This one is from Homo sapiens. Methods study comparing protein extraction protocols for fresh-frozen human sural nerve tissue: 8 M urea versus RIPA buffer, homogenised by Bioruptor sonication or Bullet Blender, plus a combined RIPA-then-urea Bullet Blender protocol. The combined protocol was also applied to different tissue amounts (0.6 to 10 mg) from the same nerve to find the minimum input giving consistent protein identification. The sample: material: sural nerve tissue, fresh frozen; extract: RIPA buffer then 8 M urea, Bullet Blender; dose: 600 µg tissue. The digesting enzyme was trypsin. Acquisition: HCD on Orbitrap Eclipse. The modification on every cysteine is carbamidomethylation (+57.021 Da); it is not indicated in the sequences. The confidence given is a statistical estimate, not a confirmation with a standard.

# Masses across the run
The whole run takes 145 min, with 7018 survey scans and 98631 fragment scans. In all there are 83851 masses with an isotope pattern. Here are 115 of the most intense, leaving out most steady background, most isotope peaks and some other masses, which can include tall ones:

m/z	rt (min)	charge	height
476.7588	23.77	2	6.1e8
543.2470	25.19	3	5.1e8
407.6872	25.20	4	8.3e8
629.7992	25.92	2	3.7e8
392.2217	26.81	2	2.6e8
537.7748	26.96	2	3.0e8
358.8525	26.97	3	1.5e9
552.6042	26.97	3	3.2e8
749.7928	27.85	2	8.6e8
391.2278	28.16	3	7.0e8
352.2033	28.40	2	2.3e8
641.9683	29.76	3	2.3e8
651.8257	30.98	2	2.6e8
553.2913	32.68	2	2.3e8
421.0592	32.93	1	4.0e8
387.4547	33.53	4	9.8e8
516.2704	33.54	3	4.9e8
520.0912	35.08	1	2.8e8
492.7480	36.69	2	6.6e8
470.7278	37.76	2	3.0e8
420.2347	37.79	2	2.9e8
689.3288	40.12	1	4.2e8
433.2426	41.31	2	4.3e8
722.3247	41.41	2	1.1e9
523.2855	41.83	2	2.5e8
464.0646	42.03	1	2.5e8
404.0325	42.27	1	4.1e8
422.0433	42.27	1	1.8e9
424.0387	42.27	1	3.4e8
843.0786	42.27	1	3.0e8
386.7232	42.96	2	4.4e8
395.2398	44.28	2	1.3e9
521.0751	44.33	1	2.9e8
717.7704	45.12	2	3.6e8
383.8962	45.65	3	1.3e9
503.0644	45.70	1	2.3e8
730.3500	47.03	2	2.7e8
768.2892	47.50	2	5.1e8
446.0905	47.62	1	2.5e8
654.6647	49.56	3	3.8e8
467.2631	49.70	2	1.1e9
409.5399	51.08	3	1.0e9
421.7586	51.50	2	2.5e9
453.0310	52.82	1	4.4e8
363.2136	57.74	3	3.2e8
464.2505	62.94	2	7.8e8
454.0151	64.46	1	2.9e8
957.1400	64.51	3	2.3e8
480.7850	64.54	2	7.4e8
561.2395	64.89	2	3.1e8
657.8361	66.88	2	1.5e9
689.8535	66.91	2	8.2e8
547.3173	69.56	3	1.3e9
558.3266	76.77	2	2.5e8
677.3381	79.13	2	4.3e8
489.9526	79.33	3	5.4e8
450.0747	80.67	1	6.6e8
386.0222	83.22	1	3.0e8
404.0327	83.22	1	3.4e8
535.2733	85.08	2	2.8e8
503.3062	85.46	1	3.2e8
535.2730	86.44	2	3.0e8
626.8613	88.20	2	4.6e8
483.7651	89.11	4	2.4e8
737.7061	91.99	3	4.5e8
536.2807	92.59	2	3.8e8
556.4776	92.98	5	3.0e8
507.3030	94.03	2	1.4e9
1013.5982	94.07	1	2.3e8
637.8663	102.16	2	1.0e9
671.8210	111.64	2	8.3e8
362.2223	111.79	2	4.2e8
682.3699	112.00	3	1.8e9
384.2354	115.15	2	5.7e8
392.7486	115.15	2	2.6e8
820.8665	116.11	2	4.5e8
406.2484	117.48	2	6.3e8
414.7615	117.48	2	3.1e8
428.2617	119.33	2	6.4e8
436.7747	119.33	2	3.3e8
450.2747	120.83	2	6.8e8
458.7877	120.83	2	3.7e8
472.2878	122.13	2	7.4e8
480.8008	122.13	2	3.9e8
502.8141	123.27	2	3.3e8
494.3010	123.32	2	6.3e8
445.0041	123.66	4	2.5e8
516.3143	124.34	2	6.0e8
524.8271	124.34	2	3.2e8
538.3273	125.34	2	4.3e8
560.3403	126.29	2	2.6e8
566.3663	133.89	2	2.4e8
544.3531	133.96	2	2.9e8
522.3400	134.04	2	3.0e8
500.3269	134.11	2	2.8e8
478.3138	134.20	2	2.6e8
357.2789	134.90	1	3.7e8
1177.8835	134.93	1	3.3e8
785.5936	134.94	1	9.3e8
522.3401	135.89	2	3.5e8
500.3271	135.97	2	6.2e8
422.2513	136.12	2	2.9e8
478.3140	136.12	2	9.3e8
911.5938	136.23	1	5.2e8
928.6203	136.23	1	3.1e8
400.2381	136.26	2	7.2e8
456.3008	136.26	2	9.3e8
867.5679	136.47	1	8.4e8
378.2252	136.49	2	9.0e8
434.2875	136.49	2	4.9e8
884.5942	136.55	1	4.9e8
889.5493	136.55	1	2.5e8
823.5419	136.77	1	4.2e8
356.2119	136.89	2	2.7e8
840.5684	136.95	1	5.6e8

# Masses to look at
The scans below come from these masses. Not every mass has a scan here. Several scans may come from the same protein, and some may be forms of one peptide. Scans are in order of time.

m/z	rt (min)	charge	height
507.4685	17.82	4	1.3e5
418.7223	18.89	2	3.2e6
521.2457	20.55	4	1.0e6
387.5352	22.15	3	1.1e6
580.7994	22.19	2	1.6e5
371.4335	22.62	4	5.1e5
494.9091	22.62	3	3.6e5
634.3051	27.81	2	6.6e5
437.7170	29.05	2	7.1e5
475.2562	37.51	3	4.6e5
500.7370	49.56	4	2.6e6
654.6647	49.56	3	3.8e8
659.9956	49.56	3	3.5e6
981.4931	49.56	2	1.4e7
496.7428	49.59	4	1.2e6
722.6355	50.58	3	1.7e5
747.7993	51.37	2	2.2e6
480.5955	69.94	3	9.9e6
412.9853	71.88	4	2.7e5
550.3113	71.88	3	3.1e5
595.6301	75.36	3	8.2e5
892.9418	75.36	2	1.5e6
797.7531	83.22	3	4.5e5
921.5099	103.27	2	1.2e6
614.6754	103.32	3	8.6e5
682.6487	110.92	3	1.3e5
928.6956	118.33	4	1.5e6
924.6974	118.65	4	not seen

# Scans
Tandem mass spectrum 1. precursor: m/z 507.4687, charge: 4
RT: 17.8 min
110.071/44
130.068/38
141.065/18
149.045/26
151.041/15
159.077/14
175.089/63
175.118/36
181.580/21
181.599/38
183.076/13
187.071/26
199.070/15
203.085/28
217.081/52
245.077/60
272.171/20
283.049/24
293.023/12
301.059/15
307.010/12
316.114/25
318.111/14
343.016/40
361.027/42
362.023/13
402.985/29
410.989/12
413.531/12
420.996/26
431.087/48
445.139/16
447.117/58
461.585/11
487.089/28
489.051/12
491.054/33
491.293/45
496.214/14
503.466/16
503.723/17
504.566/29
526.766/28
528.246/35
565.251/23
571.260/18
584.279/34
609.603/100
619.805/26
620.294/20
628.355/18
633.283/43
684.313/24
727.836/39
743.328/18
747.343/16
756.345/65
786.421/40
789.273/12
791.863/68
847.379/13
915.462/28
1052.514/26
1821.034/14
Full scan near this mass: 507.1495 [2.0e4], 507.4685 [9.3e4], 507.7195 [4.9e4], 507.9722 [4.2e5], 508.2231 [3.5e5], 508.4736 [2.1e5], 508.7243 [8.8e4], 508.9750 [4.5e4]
Suggested sequence: M(ox)ADE(-h2o)AGSEADHEGTHSTKR (confidence 55%) / M(ox)AD(-h2o)EAGSEADHEGTHSTKR (confidence 35%)
Source protein: Fibrinogen alpha chain (FGA, P02671)
Matched peaks, taking the likeliest candidate:
y15++	791.863
y14++	756.345
y4	491.293
Imm-H	110.071
y7	786.421
y13++	727.836
y1	175.118
y15+++	528.246
y10++	584.279
y14+++	504.566
y9++	526.766
y8	915.462
y9	1052.514
y11++	619.805
int EAD	316.114
y12++	684.313
y16+++	565.251
y5	628.355
y14-H2O++	747.343
b4	445.139
y16++	847.379
y11+++	413.531
b8	789.273

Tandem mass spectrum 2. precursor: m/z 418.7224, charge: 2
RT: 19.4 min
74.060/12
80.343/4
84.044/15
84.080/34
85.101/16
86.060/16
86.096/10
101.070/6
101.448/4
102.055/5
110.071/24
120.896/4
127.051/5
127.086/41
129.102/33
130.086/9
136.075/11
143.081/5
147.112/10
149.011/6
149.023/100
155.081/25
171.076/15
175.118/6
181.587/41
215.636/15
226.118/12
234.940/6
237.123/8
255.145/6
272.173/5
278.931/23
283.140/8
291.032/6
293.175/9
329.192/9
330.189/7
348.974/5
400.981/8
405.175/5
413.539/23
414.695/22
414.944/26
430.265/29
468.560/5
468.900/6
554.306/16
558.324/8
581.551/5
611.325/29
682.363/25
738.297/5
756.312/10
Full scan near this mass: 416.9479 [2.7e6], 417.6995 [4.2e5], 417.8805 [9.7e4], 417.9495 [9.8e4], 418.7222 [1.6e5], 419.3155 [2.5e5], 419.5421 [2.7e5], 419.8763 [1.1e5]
Suggested sequence: GPAGPQGPR (confidence 99%)
Source protein: Collagen alpha-1(I) chain (COL1A1, P02452)
Matched peaks:
a2	127.086
y6	611.325
y7	682.363
b2	155.081
y5	554.306
Imm-Q-NH3	84.044
b3	226.118
y3	329.192
b4	283.140
Imm-Q	101.070
y1	175.118
y2-NH3	255.145
y2	272.173

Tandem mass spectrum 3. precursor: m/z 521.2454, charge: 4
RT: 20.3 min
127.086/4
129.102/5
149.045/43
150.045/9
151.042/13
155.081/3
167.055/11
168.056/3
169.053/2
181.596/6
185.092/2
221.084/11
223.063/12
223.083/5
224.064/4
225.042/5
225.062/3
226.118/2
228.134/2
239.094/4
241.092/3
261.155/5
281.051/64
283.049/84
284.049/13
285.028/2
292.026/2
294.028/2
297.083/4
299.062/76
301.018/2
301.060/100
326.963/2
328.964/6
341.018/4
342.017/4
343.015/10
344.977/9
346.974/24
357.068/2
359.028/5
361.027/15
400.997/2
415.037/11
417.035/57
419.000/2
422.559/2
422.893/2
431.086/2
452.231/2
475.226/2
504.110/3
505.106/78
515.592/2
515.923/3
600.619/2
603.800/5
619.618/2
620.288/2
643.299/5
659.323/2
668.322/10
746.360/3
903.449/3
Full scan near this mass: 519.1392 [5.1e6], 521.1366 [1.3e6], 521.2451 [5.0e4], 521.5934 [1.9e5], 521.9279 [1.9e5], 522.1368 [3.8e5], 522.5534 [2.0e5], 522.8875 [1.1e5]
Suggested sequence: no reliable match

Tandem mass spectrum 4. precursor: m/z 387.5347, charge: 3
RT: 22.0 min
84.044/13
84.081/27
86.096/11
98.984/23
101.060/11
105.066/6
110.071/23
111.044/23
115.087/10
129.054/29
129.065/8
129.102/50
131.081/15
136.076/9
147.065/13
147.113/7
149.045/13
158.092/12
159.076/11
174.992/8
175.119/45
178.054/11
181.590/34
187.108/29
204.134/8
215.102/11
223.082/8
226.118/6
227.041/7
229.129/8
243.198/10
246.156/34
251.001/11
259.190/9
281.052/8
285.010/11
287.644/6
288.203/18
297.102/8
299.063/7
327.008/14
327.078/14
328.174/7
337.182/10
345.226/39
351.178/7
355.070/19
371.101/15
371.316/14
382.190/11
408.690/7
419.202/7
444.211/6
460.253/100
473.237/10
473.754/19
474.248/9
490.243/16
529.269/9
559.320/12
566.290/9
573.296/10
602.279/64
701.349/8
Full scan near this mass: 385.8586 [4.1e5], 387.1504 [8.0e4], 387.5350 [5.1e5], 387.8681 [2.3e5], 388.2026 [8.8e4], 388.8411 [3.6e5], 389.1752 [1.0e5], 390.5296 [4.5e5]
Suggested sequence: SAKGEEVDVAR (confidence 99%)
Source protein: N(G),N(G)-dimethylarginine dimethylaminohydrolase 1 (DDAH1, O94760)
Matched peaks:
y4	460.253
b6	602.279
y1	175.119
y3	345.226
y2	246.156
Imm-K-NH3	84.081
a2	131.081
Imm-E-H2O	84.044
y5	559.320
y1-NH3	158.092
b2	159.076
b5	473.237
y2-NH3	229.129
b7	701.349
b8++	408.690
b7++	351.178
int KGEE	444.211

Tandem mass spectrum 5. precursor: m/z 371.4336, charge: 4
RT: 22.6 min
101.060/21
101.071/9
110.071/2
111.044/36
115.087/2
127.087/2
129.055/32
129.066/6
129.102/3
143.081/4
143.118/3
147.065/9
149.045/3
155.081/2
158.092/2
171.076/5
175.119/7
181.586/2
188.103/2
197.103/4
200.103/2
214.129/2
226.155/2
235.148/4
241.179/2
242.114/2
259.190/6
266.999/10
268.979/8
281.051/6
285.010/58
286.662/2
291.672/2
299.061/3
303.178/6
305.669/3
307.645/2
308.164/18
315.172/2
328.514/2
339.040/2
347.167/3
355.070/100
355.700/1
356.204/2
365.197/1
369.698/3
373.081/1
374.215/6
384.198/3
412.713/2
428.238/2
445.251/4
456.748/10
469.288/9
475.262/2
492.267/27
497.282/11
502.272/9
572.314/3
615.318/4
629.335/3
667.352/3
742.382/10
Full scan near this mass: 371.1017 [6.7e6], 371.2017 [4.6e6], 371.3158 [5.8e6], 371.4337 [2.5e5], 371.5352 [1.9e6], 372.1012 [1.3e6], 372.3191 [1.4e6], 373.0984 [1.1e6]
Suggested sequence: AKDDQTPLHCAAR (confidence 90%)
Source protein: Ankyrin-1 (ANK1, P16157)
Matched peaks:
Imm-Q	101.071
y1	175.119
y7++	412.713
y1-NH3	158.092
b3	315.172
y5++	307.645
Imm-H	110.071

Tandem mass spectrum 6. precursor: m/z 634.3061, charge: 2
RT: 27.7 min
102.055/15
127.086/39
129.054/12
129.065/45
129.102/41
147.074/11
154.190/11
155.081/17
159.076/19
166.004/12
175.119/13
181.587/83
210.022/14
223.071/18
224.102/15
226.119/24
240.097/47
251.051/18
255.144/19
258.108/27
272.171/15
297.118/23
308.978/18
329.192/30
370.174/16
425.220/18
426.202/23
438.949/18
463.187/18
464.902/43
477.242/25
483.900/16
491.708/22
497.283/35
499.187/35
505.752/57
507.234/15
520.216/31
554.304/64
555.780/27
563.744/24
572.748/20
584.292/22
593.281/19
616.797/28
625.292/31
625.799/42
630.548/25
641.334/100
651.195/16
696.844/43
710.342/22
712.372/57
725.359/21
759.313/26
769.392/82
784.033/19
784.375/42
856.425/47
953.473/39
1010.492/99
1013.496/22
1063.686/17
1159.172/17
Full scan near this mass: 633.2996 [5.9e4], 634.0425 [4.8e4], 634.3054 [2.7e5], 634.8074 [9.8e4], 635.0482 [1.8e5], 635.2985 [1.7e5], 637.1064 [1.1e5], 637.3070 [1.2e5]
Suggested sequence: EQGPSGASGPAGPR (confidence 99%)
Source protein: Collagen alpha-1(I) chain (COL1A1, P02452)
Matched peaks:
y7	641.334
y12	1010.492
y9	769.392
y6	554.304
y12++	505.752
y8	712.372
b2-H2O	240.097
y10	856.425
int GA	129.065
p-H2O++ 13C	625.799
int GP-CO	127.086
y11	953.473
y5	497.283
p-H2O++	625.292
y3	329.192
b2	258.108
y11++	477.242
int GPA	226.119
b3-H2O	297.118
int AS	159.076
y2-NH3	255.144
int GP	155.081
int QGPS	370.174
a1	102.055
y2	272.171
y1	175.119

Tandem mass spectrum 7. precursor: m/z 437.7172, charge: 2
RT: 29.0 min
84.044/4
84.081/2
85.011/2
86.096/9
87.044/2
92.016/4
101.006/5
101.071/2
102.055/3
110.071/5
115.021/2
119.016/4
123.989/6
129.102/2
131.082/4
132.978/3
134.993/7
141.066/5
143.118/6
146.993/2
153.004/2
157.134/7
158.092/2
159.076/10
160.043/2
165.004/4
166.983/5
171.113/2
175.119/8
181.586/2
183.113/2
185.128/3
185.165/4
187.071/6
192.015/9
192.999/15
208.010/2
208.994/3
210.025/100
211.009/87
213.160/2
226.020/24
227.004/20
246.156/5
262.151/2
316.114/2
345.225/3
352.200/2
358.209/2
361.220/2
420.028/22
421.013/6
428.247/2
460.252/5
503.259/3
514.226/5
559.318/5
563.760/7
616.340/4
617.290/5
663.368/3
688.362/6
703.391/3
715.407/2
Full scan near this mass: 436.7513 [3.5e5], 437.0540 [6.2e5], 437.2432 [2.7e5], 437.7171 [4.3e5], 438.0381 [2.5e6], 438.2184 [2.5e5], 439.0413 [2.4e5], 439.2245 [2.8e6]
Against scan 4, the neutral mass is about 286.16 Da lighter. Shared peaks include scan 4's y1, y2, y3, y4 and y5. Shifted by that mass: that scan's b5 to 187.071 (b2 here), b6 to 316.114 (b3 here).
Suggested sequence: GEEVDVAR (confidence 90%)
Source protein: N(G),N(G)-dimethylarginine dimethylaminohydrolase 1 (DDAH1, O94760)
Matched peaks:
a2	159.076
y1	175.119
b2	187.071
y6	688.362
y4	460.252
y2	246.156
y5	559.318
Imm-E-H2O	84.044
y3	345.225
Imm-E	102.055
y1-NH3	158.092
b3	316.114

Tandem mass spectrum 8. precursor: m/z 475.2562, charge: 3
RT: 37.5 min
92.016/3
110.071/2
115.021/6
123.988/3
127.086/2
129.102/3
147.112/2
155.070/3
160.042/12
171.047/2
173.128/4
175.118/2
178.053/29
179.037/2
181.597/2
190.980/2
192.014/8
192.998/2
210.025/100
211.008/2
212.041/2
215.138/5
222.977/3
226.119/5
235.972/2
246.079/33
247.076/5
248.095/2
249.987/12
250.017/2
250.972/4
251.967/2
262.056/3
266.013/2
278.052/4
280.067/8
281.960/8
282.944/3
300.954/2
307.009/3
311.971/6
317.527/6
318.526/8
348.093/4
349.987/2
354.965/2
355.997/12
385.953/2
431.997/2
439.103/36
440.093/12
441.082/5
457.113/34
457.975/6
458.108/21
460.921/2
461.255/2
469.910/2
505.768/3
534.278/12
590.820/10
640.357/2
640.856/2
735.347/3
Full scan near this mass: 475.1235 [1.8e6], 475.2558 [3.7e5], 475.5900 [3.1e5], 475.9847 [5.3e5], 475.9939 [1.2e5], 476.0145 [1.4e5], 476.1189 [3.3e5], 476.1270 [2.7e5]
Suggested sequence: (carb)-TVIGPDGHKEVTK (confidence 40%) / something else (confidence 60%)
Source protein: Fibrinogen alpha chain (FGA, P02671), if the peptide is right
Matched peaks:
y10++	534.278
y11++	590.820
b2-H2O	226.119
y9++	505.768
y1-H2O	129.102
y12++ 13C	640.856
y12++	640.357
Imm-H	110.071
y1	147.112

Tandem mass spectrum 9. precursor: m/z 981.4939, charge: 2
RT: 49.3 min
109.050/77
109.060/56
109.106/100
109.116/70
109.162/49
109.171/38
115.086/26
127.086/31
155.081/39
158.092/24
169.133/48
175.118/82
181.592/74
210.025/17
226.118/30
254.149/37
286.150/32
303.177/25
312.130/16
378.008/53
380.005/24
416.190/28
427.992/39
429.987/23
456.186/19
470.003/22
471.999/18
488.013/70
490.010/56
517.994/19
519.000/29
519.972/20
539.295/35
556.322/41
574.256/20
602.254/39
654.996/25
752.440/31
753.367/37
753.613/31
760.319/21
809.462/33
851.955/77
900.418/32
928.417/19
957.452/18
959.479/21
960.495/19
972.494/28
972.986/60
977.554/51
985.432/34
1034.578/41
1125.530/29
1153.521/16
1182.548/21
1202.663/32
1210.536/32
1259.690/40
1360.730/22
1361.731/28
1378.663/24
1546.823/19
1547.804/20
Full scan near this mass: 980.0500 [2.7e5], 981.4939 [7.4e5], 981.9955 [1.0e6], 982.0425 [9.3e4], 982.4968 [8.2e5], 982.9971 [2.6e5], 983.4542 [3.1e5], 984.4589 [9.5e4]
Suggested sequence: SGDRGETGPAGPAGPVGPVGAR (confidence 99%)
Source protein: Collagen alpha-1(I) chain (COL1A1, P02452)
Matched peaks:
y1	175.118
y19++	851.955
p-NH3++	972.986
y11	977.554
y6	556.322
y12	1034.578
y15	1259.690
b6	602.254
int GPV	254.149
y6-NH3	539.295
b11	985.432
y9	809.462
b14	1210.536
y14	1202.663
y3-NH3	286.150
a10	900.418
y8	752.440
int GPA	226.118
a13	1125.530
y16 13C	1361.731
b4	416.190
p-H2O++	972.494
y3	303.177
y1-NH3	158.092
y16	1360.730
b8	760.319
a14	1182.548
a6	574.256
b5-NH3	456.186
b10	928.417
y18	1546.823
b13	1153.521

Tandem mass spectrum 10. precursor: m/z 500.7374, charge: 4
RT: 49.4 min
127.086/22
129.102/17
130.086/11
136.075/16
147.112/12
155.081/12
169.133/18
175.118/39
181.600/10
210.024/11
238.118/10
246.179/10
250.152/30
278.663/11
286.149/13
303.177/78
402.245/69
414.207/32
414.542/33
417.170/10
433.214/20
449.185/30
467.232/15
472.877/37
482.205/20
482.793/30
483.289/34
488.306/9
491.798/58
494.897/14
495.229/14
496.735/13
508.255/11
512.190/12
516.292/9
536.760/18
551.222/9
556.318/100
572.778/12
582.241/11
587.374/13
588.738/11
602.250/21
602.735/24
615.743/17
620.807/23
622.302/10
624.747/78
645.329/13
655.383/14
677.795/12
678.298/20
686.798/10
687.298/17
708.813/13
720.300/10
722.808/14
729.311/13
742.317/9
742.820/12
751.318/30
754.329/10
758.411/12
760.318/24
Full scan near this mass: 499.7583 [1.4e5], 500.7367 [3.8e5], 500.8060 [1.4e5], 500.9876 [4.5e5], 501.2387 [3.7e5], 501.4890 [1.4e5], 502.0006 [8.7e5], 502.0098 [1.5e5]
Suggested sequence: unassigned

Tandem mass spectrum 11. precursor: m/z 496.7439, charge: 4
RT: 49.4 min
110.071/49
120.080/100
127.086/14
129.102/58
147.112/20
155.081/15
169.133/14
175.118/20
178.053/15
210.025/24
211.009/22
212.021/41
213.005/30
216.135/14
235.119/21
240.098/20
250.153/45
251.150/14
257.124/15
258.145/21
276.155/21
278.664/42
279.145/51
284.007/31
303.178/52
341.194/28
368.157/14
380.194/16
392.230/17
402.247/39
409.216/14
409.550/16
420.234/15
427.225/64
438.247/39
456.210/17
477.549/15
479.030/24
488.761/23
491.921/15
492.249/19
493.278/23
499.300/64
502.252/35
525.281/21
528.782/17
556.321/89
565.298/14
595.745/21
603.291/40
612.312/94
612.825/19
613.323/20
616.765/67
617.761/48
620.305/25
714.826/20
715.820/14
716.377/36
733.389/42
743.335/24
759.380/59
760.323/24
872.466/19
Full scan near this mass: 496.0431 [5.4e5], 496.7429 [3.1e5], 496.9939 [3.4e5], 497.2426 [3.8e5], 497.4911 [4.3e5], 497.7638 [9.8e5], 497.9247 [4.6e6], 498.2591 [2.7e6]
Suggested sequence: no confident match

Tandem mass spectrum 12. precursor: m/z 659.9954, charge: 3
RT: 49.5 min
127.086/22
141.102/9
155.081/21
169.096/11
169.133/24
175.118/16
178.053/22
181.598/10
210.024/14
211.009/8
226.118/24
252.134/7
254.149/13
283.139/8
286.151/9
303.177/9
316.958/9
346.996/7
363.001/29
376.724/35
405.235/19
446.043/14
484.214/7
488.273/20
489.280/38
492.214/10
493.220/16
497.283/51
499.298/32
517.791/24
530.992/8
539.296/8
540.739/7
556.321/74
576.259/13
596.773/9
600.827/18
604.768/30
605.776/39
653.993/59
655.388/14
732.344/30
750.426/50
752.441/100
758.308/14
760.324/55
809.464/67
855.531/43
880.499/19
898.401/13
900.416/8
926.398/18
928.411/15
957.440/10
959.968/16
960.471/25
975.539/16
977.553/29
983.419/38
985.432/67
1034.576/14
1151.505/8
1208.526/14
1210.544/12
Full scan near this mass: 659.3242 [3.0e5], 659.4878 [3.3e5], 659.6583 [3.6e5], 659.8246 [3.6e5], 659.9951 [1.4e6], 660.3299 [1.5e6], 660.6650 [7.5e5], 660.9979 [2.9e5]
Relative to scan 9, the neutral mass is about 15.99 Da heavier. Shared peaks include that scan's b8, b10, b11, y1, y3, y6, y8 and y9.
Suggested sequence: SGDRGETGPAGP(ox)AGPVGPVGAR (confidence 70%) / something else (confidence 30%)
Source protein: Collagen alpha-1(I) chain (COL1A1, P02452), if the peptide is right
Matched peaks:
y8	752.441
y6	556.321
y9	809.464
b11	985.432
p-H2O+++	653.993
b8	760.324
y8++	376.724
y5	499.298
b14-H2O++	604.768
int GPA	226.118
int GP-CO	127.086
int GP	155.081
y10	880.499
y9++	405.235
y1	175.118
b11++	493.220
b10	928.411
b14-H2O	1208.526
y7	655.388
b13-H2O++	576.259
int GPV	254.149
int PA	169.096
a11	957.440
y3	303.177
int PA-CO	141.102
y3-NH3	286.151
b13-H2O	1151.505
int GPAG	283.139
y6-NH3	539.296
a10	900.416
b11-H2O++	484.214
b12-H2O++	540.739

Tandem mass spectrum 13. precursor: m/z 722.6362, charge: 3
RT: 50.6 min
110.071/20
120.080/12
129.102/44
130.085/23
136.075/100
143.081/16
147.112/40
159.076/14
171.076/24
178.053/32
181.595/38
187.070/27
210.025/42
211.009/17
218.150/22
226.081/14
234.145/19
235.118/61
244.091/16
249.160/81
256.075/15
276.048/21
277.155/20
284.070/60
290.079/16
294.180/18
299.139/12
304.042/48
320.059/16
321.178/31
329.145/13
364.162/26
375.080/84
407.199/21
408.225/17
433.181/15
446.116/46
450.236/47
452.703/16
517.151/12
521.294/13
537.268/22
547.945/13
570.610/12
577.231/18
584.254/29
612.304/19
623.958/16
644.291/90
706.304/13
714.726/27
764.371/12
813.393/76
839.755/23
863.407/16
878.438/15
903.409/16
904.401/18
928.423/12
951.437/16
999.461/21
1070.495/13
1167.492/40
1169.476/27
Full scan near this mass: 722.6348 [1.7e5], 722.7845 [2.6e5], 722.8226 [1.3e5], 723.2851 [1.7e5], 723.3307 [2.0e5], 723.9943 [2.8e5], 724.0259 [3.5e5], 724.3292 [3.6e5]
Suggested sequence: no confident match

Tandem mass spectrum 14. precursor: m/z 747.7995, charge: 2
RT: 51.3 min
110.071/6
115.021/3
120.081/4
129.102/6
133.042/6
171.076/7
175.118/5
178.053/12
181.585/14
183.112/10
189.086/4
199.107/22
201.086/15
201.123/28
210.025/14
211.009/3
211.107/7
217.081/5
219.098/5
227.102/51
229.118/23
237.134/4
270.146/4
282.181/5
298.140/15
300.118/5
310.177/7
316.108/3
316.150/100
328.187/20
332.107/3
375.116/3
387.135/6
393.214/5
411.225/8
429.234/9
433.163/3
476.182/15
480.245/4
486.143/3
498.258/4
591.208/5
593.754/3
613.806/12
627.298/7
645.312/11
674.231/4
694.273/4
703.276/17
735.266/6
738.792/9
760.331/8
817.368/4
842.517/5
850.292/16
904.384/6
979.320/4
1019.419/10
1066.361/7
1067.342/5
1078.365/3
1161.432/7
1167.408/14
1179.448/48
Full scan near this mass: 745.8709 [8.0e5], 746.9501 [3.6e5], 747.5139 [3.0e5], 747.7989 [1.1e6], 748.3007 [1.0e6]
Suggested sequence: EVVTSEDGSDCPEA (confidence 99%)
Source protein: Fibrinogen alpha chain (FGA, P02671)
Matched peaks:
y3	316.150
int PE	227.102
b11	1179.448
a2	201.123
b2	229.118
int PE-CO	199.107
b3	328.187
y8	850.292
y3-H2O	298.140
y4	476.182
y2-H2O	201.086
y11	1167.408
b6	645.312
b10	1019.419
p-H2O++	738.792
b4	429.234
b4-H2O	411.225
b7	760.331
b3-H2O	310.177
int TS-H2O	171.076
b11-H2O	1161.432
b6-H2O	627.298
b2-H2O	211.107
y10	1066.361
Imm-C(cam)	133.042
y7	735.266
int CPE	387.135
b9	904.384
int SE	217.081
y5	591.208
y2	219.098
y9	979.320
b8	817.368
int TS	189.086
b5-H2O	498.258
int SED	332.107
int DGSD	375.116

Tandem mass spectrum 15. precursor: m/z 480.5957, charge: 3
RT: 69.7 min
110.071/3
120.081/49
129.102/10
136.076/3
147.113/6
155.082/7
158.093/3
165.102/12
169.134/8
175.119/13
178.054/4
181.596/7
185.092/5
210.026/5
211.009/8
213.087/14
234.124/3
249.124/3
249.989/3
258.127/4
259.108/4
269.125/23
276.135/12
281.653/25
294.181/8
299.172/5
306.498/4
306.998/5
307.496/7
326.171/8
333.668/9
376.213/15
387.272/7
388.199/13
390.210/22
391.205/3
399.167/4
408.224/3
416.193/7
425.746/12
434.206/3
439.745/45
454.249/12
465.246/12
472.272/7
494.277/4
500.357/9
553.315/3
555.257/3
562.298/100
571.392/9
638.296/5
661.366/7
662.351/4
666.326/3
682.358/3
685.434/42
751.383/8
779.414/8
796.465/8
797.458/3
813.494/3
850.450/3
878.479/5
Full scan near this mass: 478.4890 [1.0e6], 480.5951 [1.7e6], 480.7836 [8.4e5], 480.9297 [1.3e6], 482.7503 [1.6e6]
Suggested sequence: M(ox)KPVPD(-h2o)LVPGNFK (confidence 60%) / something else (confidence 40%)
Source protein: Fibrinogen alpha chain (FGA, P02671), if the peptide is right
Matched peaks:
y5	562.298
Imm-F	120.081
b8++	439.745
y5++	281.653
int PGN	269.125
b7++	390.210
b2	276.135
b4-H2O	454.249
y4	465.246
y1-H2O	129.102
b6++	333.668
y2	294.181
b7	779.414
int PGNF	416.193
int PG	155.082
y6	661.366
y1	147.113
b8	878.479
b2-NH3	259.108
b2-H2O	258.127
y3	408.224
b6	666.326

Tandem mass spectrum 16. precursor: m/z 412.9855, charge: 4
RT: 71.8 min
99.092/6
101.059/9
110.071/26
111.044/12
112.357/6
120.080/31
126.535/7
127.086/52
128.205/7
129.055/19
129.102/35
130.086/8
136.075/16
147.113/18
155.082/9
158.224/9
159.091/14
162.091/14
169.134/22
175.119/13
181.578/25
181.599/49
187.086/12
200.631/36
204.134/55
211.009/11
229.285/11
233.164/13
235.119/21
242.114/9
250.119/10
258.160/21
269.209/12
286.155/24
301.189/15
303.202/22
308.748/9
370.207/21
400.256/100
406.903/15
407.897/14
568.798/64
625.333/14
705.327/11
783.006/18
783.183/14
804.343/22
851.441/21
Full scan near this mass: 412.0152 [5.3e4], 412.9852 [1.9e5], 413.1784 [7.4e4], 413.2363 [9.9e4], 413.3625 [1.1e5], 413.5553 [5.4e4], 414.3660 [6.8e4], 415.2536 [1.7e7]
Suggested sequence: VWPHKDYPLIPVGK (confidence 90%)
Source protein: Catalase (CAT, P04040)
Matched peaks:
y4	400.256
b9++	568.798
y2	204.134
y4++	200.631
y1-H2O	129.102
Imm-H	110.071
b2	286.155
y3	303.202
a2	258.160
int PH	235.119
y1	147.113
Imm-Y	136.075
Imm-W	159.091
b10++	625.333
y1-NH3	130.086

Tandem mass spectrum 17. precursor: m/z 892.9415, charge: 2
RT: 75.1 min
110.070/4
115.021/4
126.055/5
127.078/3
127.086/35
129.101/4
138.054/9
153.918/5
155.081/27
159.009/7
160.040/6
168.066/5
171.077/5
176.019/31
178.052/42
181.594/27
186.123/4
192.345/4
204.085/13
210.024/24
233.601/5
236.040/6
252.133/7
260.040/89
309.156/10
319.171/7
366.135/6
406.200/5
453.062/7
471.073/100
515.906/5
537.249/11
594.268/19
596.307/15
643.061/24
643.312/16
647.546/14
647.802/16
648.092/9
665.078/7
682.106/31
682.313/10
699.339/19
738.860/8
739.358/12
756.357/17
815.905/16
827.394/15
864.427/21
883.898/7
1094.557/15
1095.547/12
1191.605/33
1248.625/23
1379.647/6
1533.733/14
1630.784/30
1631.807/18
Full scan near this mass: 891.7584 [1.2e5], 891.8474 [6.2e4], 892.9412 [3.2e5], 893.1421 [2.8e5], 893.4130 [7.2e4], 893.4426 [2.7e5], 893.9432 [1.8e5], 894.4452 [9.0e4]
Suggested sequence: GPPGPMGPPGLAGPPGESGR (confidence 99%)
Source protein: Collagen alpha-1(I) chain (COL1A1, P02452)
Matched peaks:
a2	127.086
y13	1191.605
y18	1630.784
b2	155.081
y14	1248.625
y19++	864.427
b7	594.268
y7	699.339
y8	756.357
y18++	815.905
y9	827.394
y13++	596.307
y12	1094.557
y17	1533.733
y16++ 13C	739.358
b6	537.249
y7-NH3	682.313
b4	309.156
y16++	738.860
b3	252.133
y3	319.171
y15	1379.647

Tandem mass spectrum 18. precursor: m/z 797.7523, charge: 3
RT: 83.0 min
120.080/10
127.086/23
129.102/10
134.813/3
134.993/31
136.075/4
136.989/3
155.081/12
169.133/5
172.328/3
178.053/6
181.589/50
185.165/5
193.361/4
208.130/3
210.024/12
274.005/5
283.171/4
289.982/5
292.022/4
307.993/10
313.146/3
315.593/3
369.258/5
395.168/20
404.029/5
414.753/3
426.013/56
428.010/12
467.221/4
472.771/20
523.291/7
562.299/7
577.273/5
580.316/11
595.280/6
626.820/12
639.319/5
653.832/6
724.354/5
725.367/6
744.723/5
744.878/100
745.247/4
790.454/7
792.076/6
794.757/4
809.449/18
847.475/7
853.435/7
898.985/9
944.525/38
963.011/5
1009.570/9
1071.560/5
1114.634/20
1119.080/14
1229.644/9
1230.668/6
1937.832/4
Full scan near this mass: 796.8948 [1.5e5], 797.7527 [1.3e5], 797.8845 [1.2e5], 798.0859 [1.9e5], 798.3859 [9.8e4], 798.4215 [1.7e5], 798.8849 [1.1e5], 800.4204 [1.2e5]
Suggested sequence: GPPGSAGAPGKDGLN(deam)GLPGPIGPPGPR (confidence 90%)
Source protein: Collagen alpha-1(I) chain (COL1A1, P02452)
Matched peaks:
y10	944.525
a2	127.086
y12	1114.634
y10++	472.771
y25++	1119.080
b2	155.081
y6	580.316
y19++	898.985
y13	1229.644
y9	847.475
y5	523.291
y8	790.454
b8	595.280
p-NH3+++	792.076
b17++	724.354
b8-H2O	577.273
y21++	963.011
b6	467.221
int PGSA	313.146

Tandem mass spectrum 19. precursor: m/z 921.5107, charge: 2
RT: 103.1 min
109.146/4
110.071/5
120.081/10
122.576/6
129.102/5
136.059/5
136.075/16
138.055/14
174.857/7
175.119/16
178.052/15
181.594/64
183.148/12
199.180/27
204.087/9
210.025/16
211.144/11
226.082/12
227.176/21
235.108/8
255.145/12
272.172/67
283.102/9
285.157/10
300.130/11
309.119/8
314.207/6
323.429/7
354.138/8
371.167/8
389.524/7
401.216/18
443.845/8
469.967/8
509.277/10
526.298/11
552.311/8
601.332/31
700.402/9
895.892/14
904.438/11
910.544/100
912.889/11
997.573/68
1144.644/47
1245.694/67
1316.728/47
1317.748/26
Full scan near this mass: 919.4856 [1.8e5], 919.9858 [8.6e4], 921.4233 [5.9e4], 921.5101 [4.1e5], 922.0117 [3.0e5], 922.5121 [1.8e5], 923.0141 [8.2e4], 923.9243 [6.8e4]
Suggested sequence: LLGNQATFSPIVTVEPR (confidence 99%)
Source protein: Ankyrin-1 (ANK1, P16157)
Matched peaks:
y8	910.544
y9	997.573
y11	1245.694
y2	272.172
y12	1316.728
y10	1144.644
y5	601.332
a2	199.180
b2	227.176
y3	401.216
y1	175.119
int PI-CO	183.148
y2-NH3	255.145
int PI	211.144
b5	526.298
int GNQ	300.130
b5-NH3	509.277
int LGN	285.157
Imm-F	120.081
y6	700.402
int GNQA	371.167
int FS	235.108
int IVT	314.207

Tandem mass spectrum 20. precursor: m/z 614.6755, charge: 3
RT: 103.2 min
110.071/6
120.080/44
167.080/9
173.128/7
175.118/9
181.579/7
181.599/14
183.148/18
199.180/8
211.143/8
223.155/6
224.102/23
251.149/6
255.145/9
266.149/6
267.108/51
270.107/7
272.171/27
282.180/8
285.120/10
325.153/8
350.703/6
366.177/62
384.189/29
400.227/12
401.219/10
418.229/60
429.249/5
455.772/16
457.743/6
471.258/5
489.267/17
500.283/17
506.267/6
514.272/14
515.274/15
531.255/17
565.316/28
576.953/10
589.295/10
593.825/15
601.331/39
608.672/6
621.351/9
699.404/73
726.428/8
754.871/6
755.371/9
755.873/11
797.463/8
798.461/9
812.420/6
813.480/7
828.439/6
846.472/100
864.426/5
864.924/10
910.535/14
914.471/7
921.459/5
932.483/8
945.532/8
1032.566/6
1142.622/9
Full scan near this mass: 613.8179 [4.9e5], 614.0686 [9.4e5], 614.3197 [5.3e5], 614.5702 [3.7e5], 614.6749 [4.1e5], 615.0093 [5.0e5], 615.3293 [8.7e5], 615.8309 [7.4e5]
Same neutral mass as scan 19, in a different charge state and at about the same time. Shared peaks include that scan's y1, y2, y5 and y8.
Suggested sequence: LLGNQATFSPIVTVEPR (confidence 99%)
Source protein: Ankyrin-1 (ANK1, P16157)
Matched peaks:
Imm-F	120.080
y5	601.331
y3-NH3	384.189
y2	272.171
y4	500.283
y8++	455.772
y8	910.535
b11	1142.622
y2-NH3	255.145
y1	175.118
a2	199.180
b9	932.483
b9-H2O	914.471
y7	813.480
p-H2O+++	608.672
y6++	350.703
Looks chimeric with: HLISTHFAPGDFQGFALVNPQR, 4+, precursor 613.82. Ions: b2 251.149, y3 400.227, y4 514.272, y6 726.428, y7 797.463

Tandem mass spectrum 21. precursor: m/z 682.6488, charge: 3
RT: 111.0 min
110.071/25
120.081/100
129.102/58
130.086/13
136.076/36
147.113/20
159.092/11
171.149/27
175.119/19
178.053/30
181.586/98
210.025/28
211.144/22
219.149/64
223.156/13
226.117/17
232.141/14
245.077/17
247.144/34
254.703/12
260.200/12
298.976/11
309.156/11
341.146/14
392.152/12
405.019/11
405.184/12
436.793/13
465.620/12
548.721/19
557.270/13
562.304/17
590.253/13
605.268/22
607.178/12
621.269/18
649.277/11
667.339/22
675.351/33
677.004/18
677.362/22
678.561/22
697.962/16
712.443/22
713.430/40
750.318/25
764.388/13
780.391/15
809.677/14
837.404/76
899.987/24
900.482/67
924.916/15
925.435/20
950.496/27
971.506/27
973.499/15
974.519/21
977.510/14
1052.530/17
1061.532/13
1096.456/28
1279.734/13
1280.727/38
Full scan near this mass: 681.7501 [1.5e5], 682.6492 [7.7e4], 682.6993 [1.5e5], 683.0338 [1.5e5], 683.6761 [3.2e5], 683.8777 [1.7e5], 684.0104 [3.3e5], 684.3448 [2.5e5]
Suggested sequence: M(ox)S(-h2o)QYLESMQIGDTIEFR (confidence 25%) / M(ox)SQYLE(-h2o)SMQIGDTIEFR (confidence 5%) / something else (confidence 70%)
Source protein: NADH-cytochrome b5 reductase 3 (CYB5R3, P00387), if the peptide is right
Matched peaks, taking the likeliest candidate:
Imm-F	120.081
y7	837.404
Imm-Y	136.076
b9	1096.456
y8	950.496
b6	750.318
y1	175.119
b5	621.269
y3++	226.117
y6	780.391
b5-CH4SO	557.270
y9-NH3	1061.532

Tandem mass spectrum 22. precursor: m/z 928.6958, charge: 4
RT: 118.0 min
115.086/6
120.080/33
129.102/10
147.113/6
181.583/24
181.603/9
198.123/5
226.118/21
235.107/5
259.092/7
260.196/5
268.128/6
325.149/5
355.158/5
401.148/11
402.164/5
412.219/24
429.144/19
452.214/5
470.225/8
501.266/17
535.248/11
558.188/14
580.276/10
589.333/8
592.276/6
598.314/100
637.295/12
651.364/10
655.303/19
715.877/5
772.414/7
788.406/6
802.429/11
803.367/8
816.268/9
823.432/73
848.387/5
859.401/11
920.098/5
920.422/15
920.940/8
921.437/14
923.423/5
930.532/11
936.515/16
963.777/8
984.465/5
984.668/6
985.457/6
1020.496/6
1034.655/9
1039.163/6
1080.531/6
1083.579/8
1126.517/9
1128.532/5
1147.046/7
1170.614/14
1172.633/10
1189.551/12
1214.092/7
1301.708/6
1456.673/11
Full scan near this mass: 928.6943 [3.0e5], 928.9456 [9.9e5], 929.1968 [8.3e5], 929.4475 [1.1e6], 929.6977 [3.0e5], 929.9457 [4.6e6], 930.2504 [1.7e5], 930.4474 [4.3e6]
Suggested sequence: not identified

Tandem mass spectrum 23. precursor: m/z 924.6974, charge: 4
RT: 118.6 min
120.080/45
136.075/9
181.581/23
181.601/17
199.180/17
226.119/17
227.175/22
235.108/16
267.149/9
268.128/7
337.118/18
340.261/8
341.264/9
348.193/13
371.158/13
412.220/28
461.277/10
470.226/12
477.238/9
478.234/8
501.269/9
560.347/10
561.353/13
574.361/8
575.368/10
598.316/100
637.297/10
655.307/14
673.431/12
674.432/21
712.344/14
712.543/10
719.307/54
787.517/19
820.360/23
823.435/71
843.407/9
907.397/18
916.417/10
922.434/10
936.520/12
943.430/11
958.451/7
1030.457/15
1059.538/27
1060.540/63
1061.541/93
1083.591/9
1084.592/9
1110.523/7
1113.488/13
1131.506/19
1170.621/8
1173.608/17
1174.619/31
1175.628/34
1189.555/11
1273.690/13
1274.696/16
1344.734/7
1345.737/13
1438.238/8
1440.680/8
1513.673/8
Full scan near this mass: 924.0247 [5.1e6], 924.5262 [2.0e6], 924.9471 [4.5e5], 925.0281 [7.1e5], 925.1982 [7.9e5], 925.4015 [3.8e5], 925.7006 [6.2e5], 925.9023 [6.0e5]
Suggested sequence: TGDAGPVGPP(ox)GP(ox)PGPPGP(ox)PGPPSAGFDFSFLPQPPQEK (confidence 10%) / TGDAGPVGP(ox)PGPP(ox)GPPGP(ox)PGPPSAGFDFSFLPQPPQEK (confidence 10%) / TGDAGPVGP(ox)PGP(ox)PGPPGPP(ox)GPPSAGFDFSFLPQPPQEK (confidence 10%) / something else (confidence 70%)
Source protein: Collagen alpha-1(I) chain (COL1A1, P02452), if the peptide is right
Matched peaks, taking the likeliest candidate:
y5	598.316
y7	823.435
Imm-F	120.080
y7++	412.220
int AGP	226.119
b8	655.307
int SFL	348.193
y8	936.520
b14	1189.555
b8-H2O	637.297
b11	922.434
y9 13C	1084.592
y4	501.269
y9	1083.591
b17	1440.680
y10	1170.621
int PP(ox)GP(ox)P	478.234
int GPP(ox)	268.128

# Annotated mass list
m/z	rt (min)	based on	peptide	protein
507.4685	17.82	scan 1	M(ox)ADE(-h2o)AGSEADHEGTHSTKR (site uncertain)	FGA
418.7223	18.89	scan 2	GPAGPQGPR	COL1A1
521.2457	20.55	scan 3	unassigned	-
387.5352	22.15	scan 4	SAKGEEVDVAR	DDAH1
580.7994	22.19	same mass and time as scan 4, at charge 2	SAKGEEVDVAR	DDAH1
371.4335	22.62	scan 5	AKDDQTPLHCAAR	ANK1
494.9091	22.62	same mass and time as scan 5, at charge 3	AKDDQTPLHCAAR	ANK1
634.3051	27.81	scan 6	EQGPSGASGPAGPR	COL1A1
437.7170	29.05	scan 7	GEEVDVAR	DDAH1
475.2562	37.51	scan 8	(carb)-TVIGPDGHKEVTK (only a guess)	FGA, if the peptide is right
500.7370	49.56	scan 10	unassigned	-
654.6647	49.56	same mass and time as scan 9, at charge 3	SGDRGETGPAGPAGPVGPVGAR	COL1A1
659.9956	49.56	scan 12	SGDRGETGPAGP(ox)AGPVGPVGAR (uncertain)	COL1A1, if the peptide is right
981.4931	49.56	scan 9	SGDRGETGPAGPAGPVGPVGAR	COL1A1
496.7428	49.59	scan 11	unassigned	-
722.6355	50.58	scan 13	unassigned	-
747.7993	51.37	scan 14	EVVTSEDGSDCPEA	FGA
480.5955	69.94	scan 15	M(ox)KPVPD(-h2o)LVPGNFK (uncertain)	FGA, if the peptide is right
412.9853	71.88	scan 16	VWPHKDYPLIPVGK	CAT
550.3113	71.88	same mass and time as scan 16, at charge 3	VWPHKDYPLIPVGK	CAT
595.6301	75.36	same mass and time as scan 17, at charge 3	GPPGPMGPPGLAGPPGESGR	COL1A1
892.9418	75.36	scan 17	GPPGPMGPPGLAGPPGESGR	COL1A1
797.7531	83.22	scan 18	GPPGSAGAPGKDGLN(deam)GLPGPIGPPGPR	COL1A1
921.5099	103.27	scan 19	LLGNQATFSPIVTVEPR	ANK1
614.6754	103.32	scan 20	LLGNQATFSPIVTVEPR	ANK1
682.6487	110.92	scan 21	M(ox)S(-h2o)QYLESMQIGDTIEFR (only a guess)	CYB5R3, if the peptide is right
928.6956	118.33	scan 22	unassigned	-
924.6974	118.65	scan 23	TGDAGPVGPP(ox)GP(ox)PGPPGP(ox)PGPPSAGFDFSFLPQPPQEK (only a guess)	COL1A1, if the peptide is right

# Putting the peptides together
- Scans 1 and 14: 2 peptides of Fibrinogen alpha chain (FGA, P02671). These scans cover residues 481-494 and 603-621 of its 866 residues. Scans 8 and 15 may belong here too.
- Scans 2, 6, 9, 17 and 18: 5 peptides of Collagen alpha-1(I) chain (COL1A1, P02452). These scans cover residues 995-1014, 1063-1093 and 1128-1168 of its 1464 residues. Scans 12 and 23 may belong here too.
- Scans 4 and 7: 2 peptides of N(G),N(G)-dimethylarginine dimethylaminohydrolase 1 (DDAH1, O94760). These scans cover residues 32-42 of its 285 residues.
- Scans 5, 19 and 20: 2 peptides of Ankyrin-1 (ANK1, P16157). These scans cover residues 467-479 and 1121-1137 of its 1881 residues.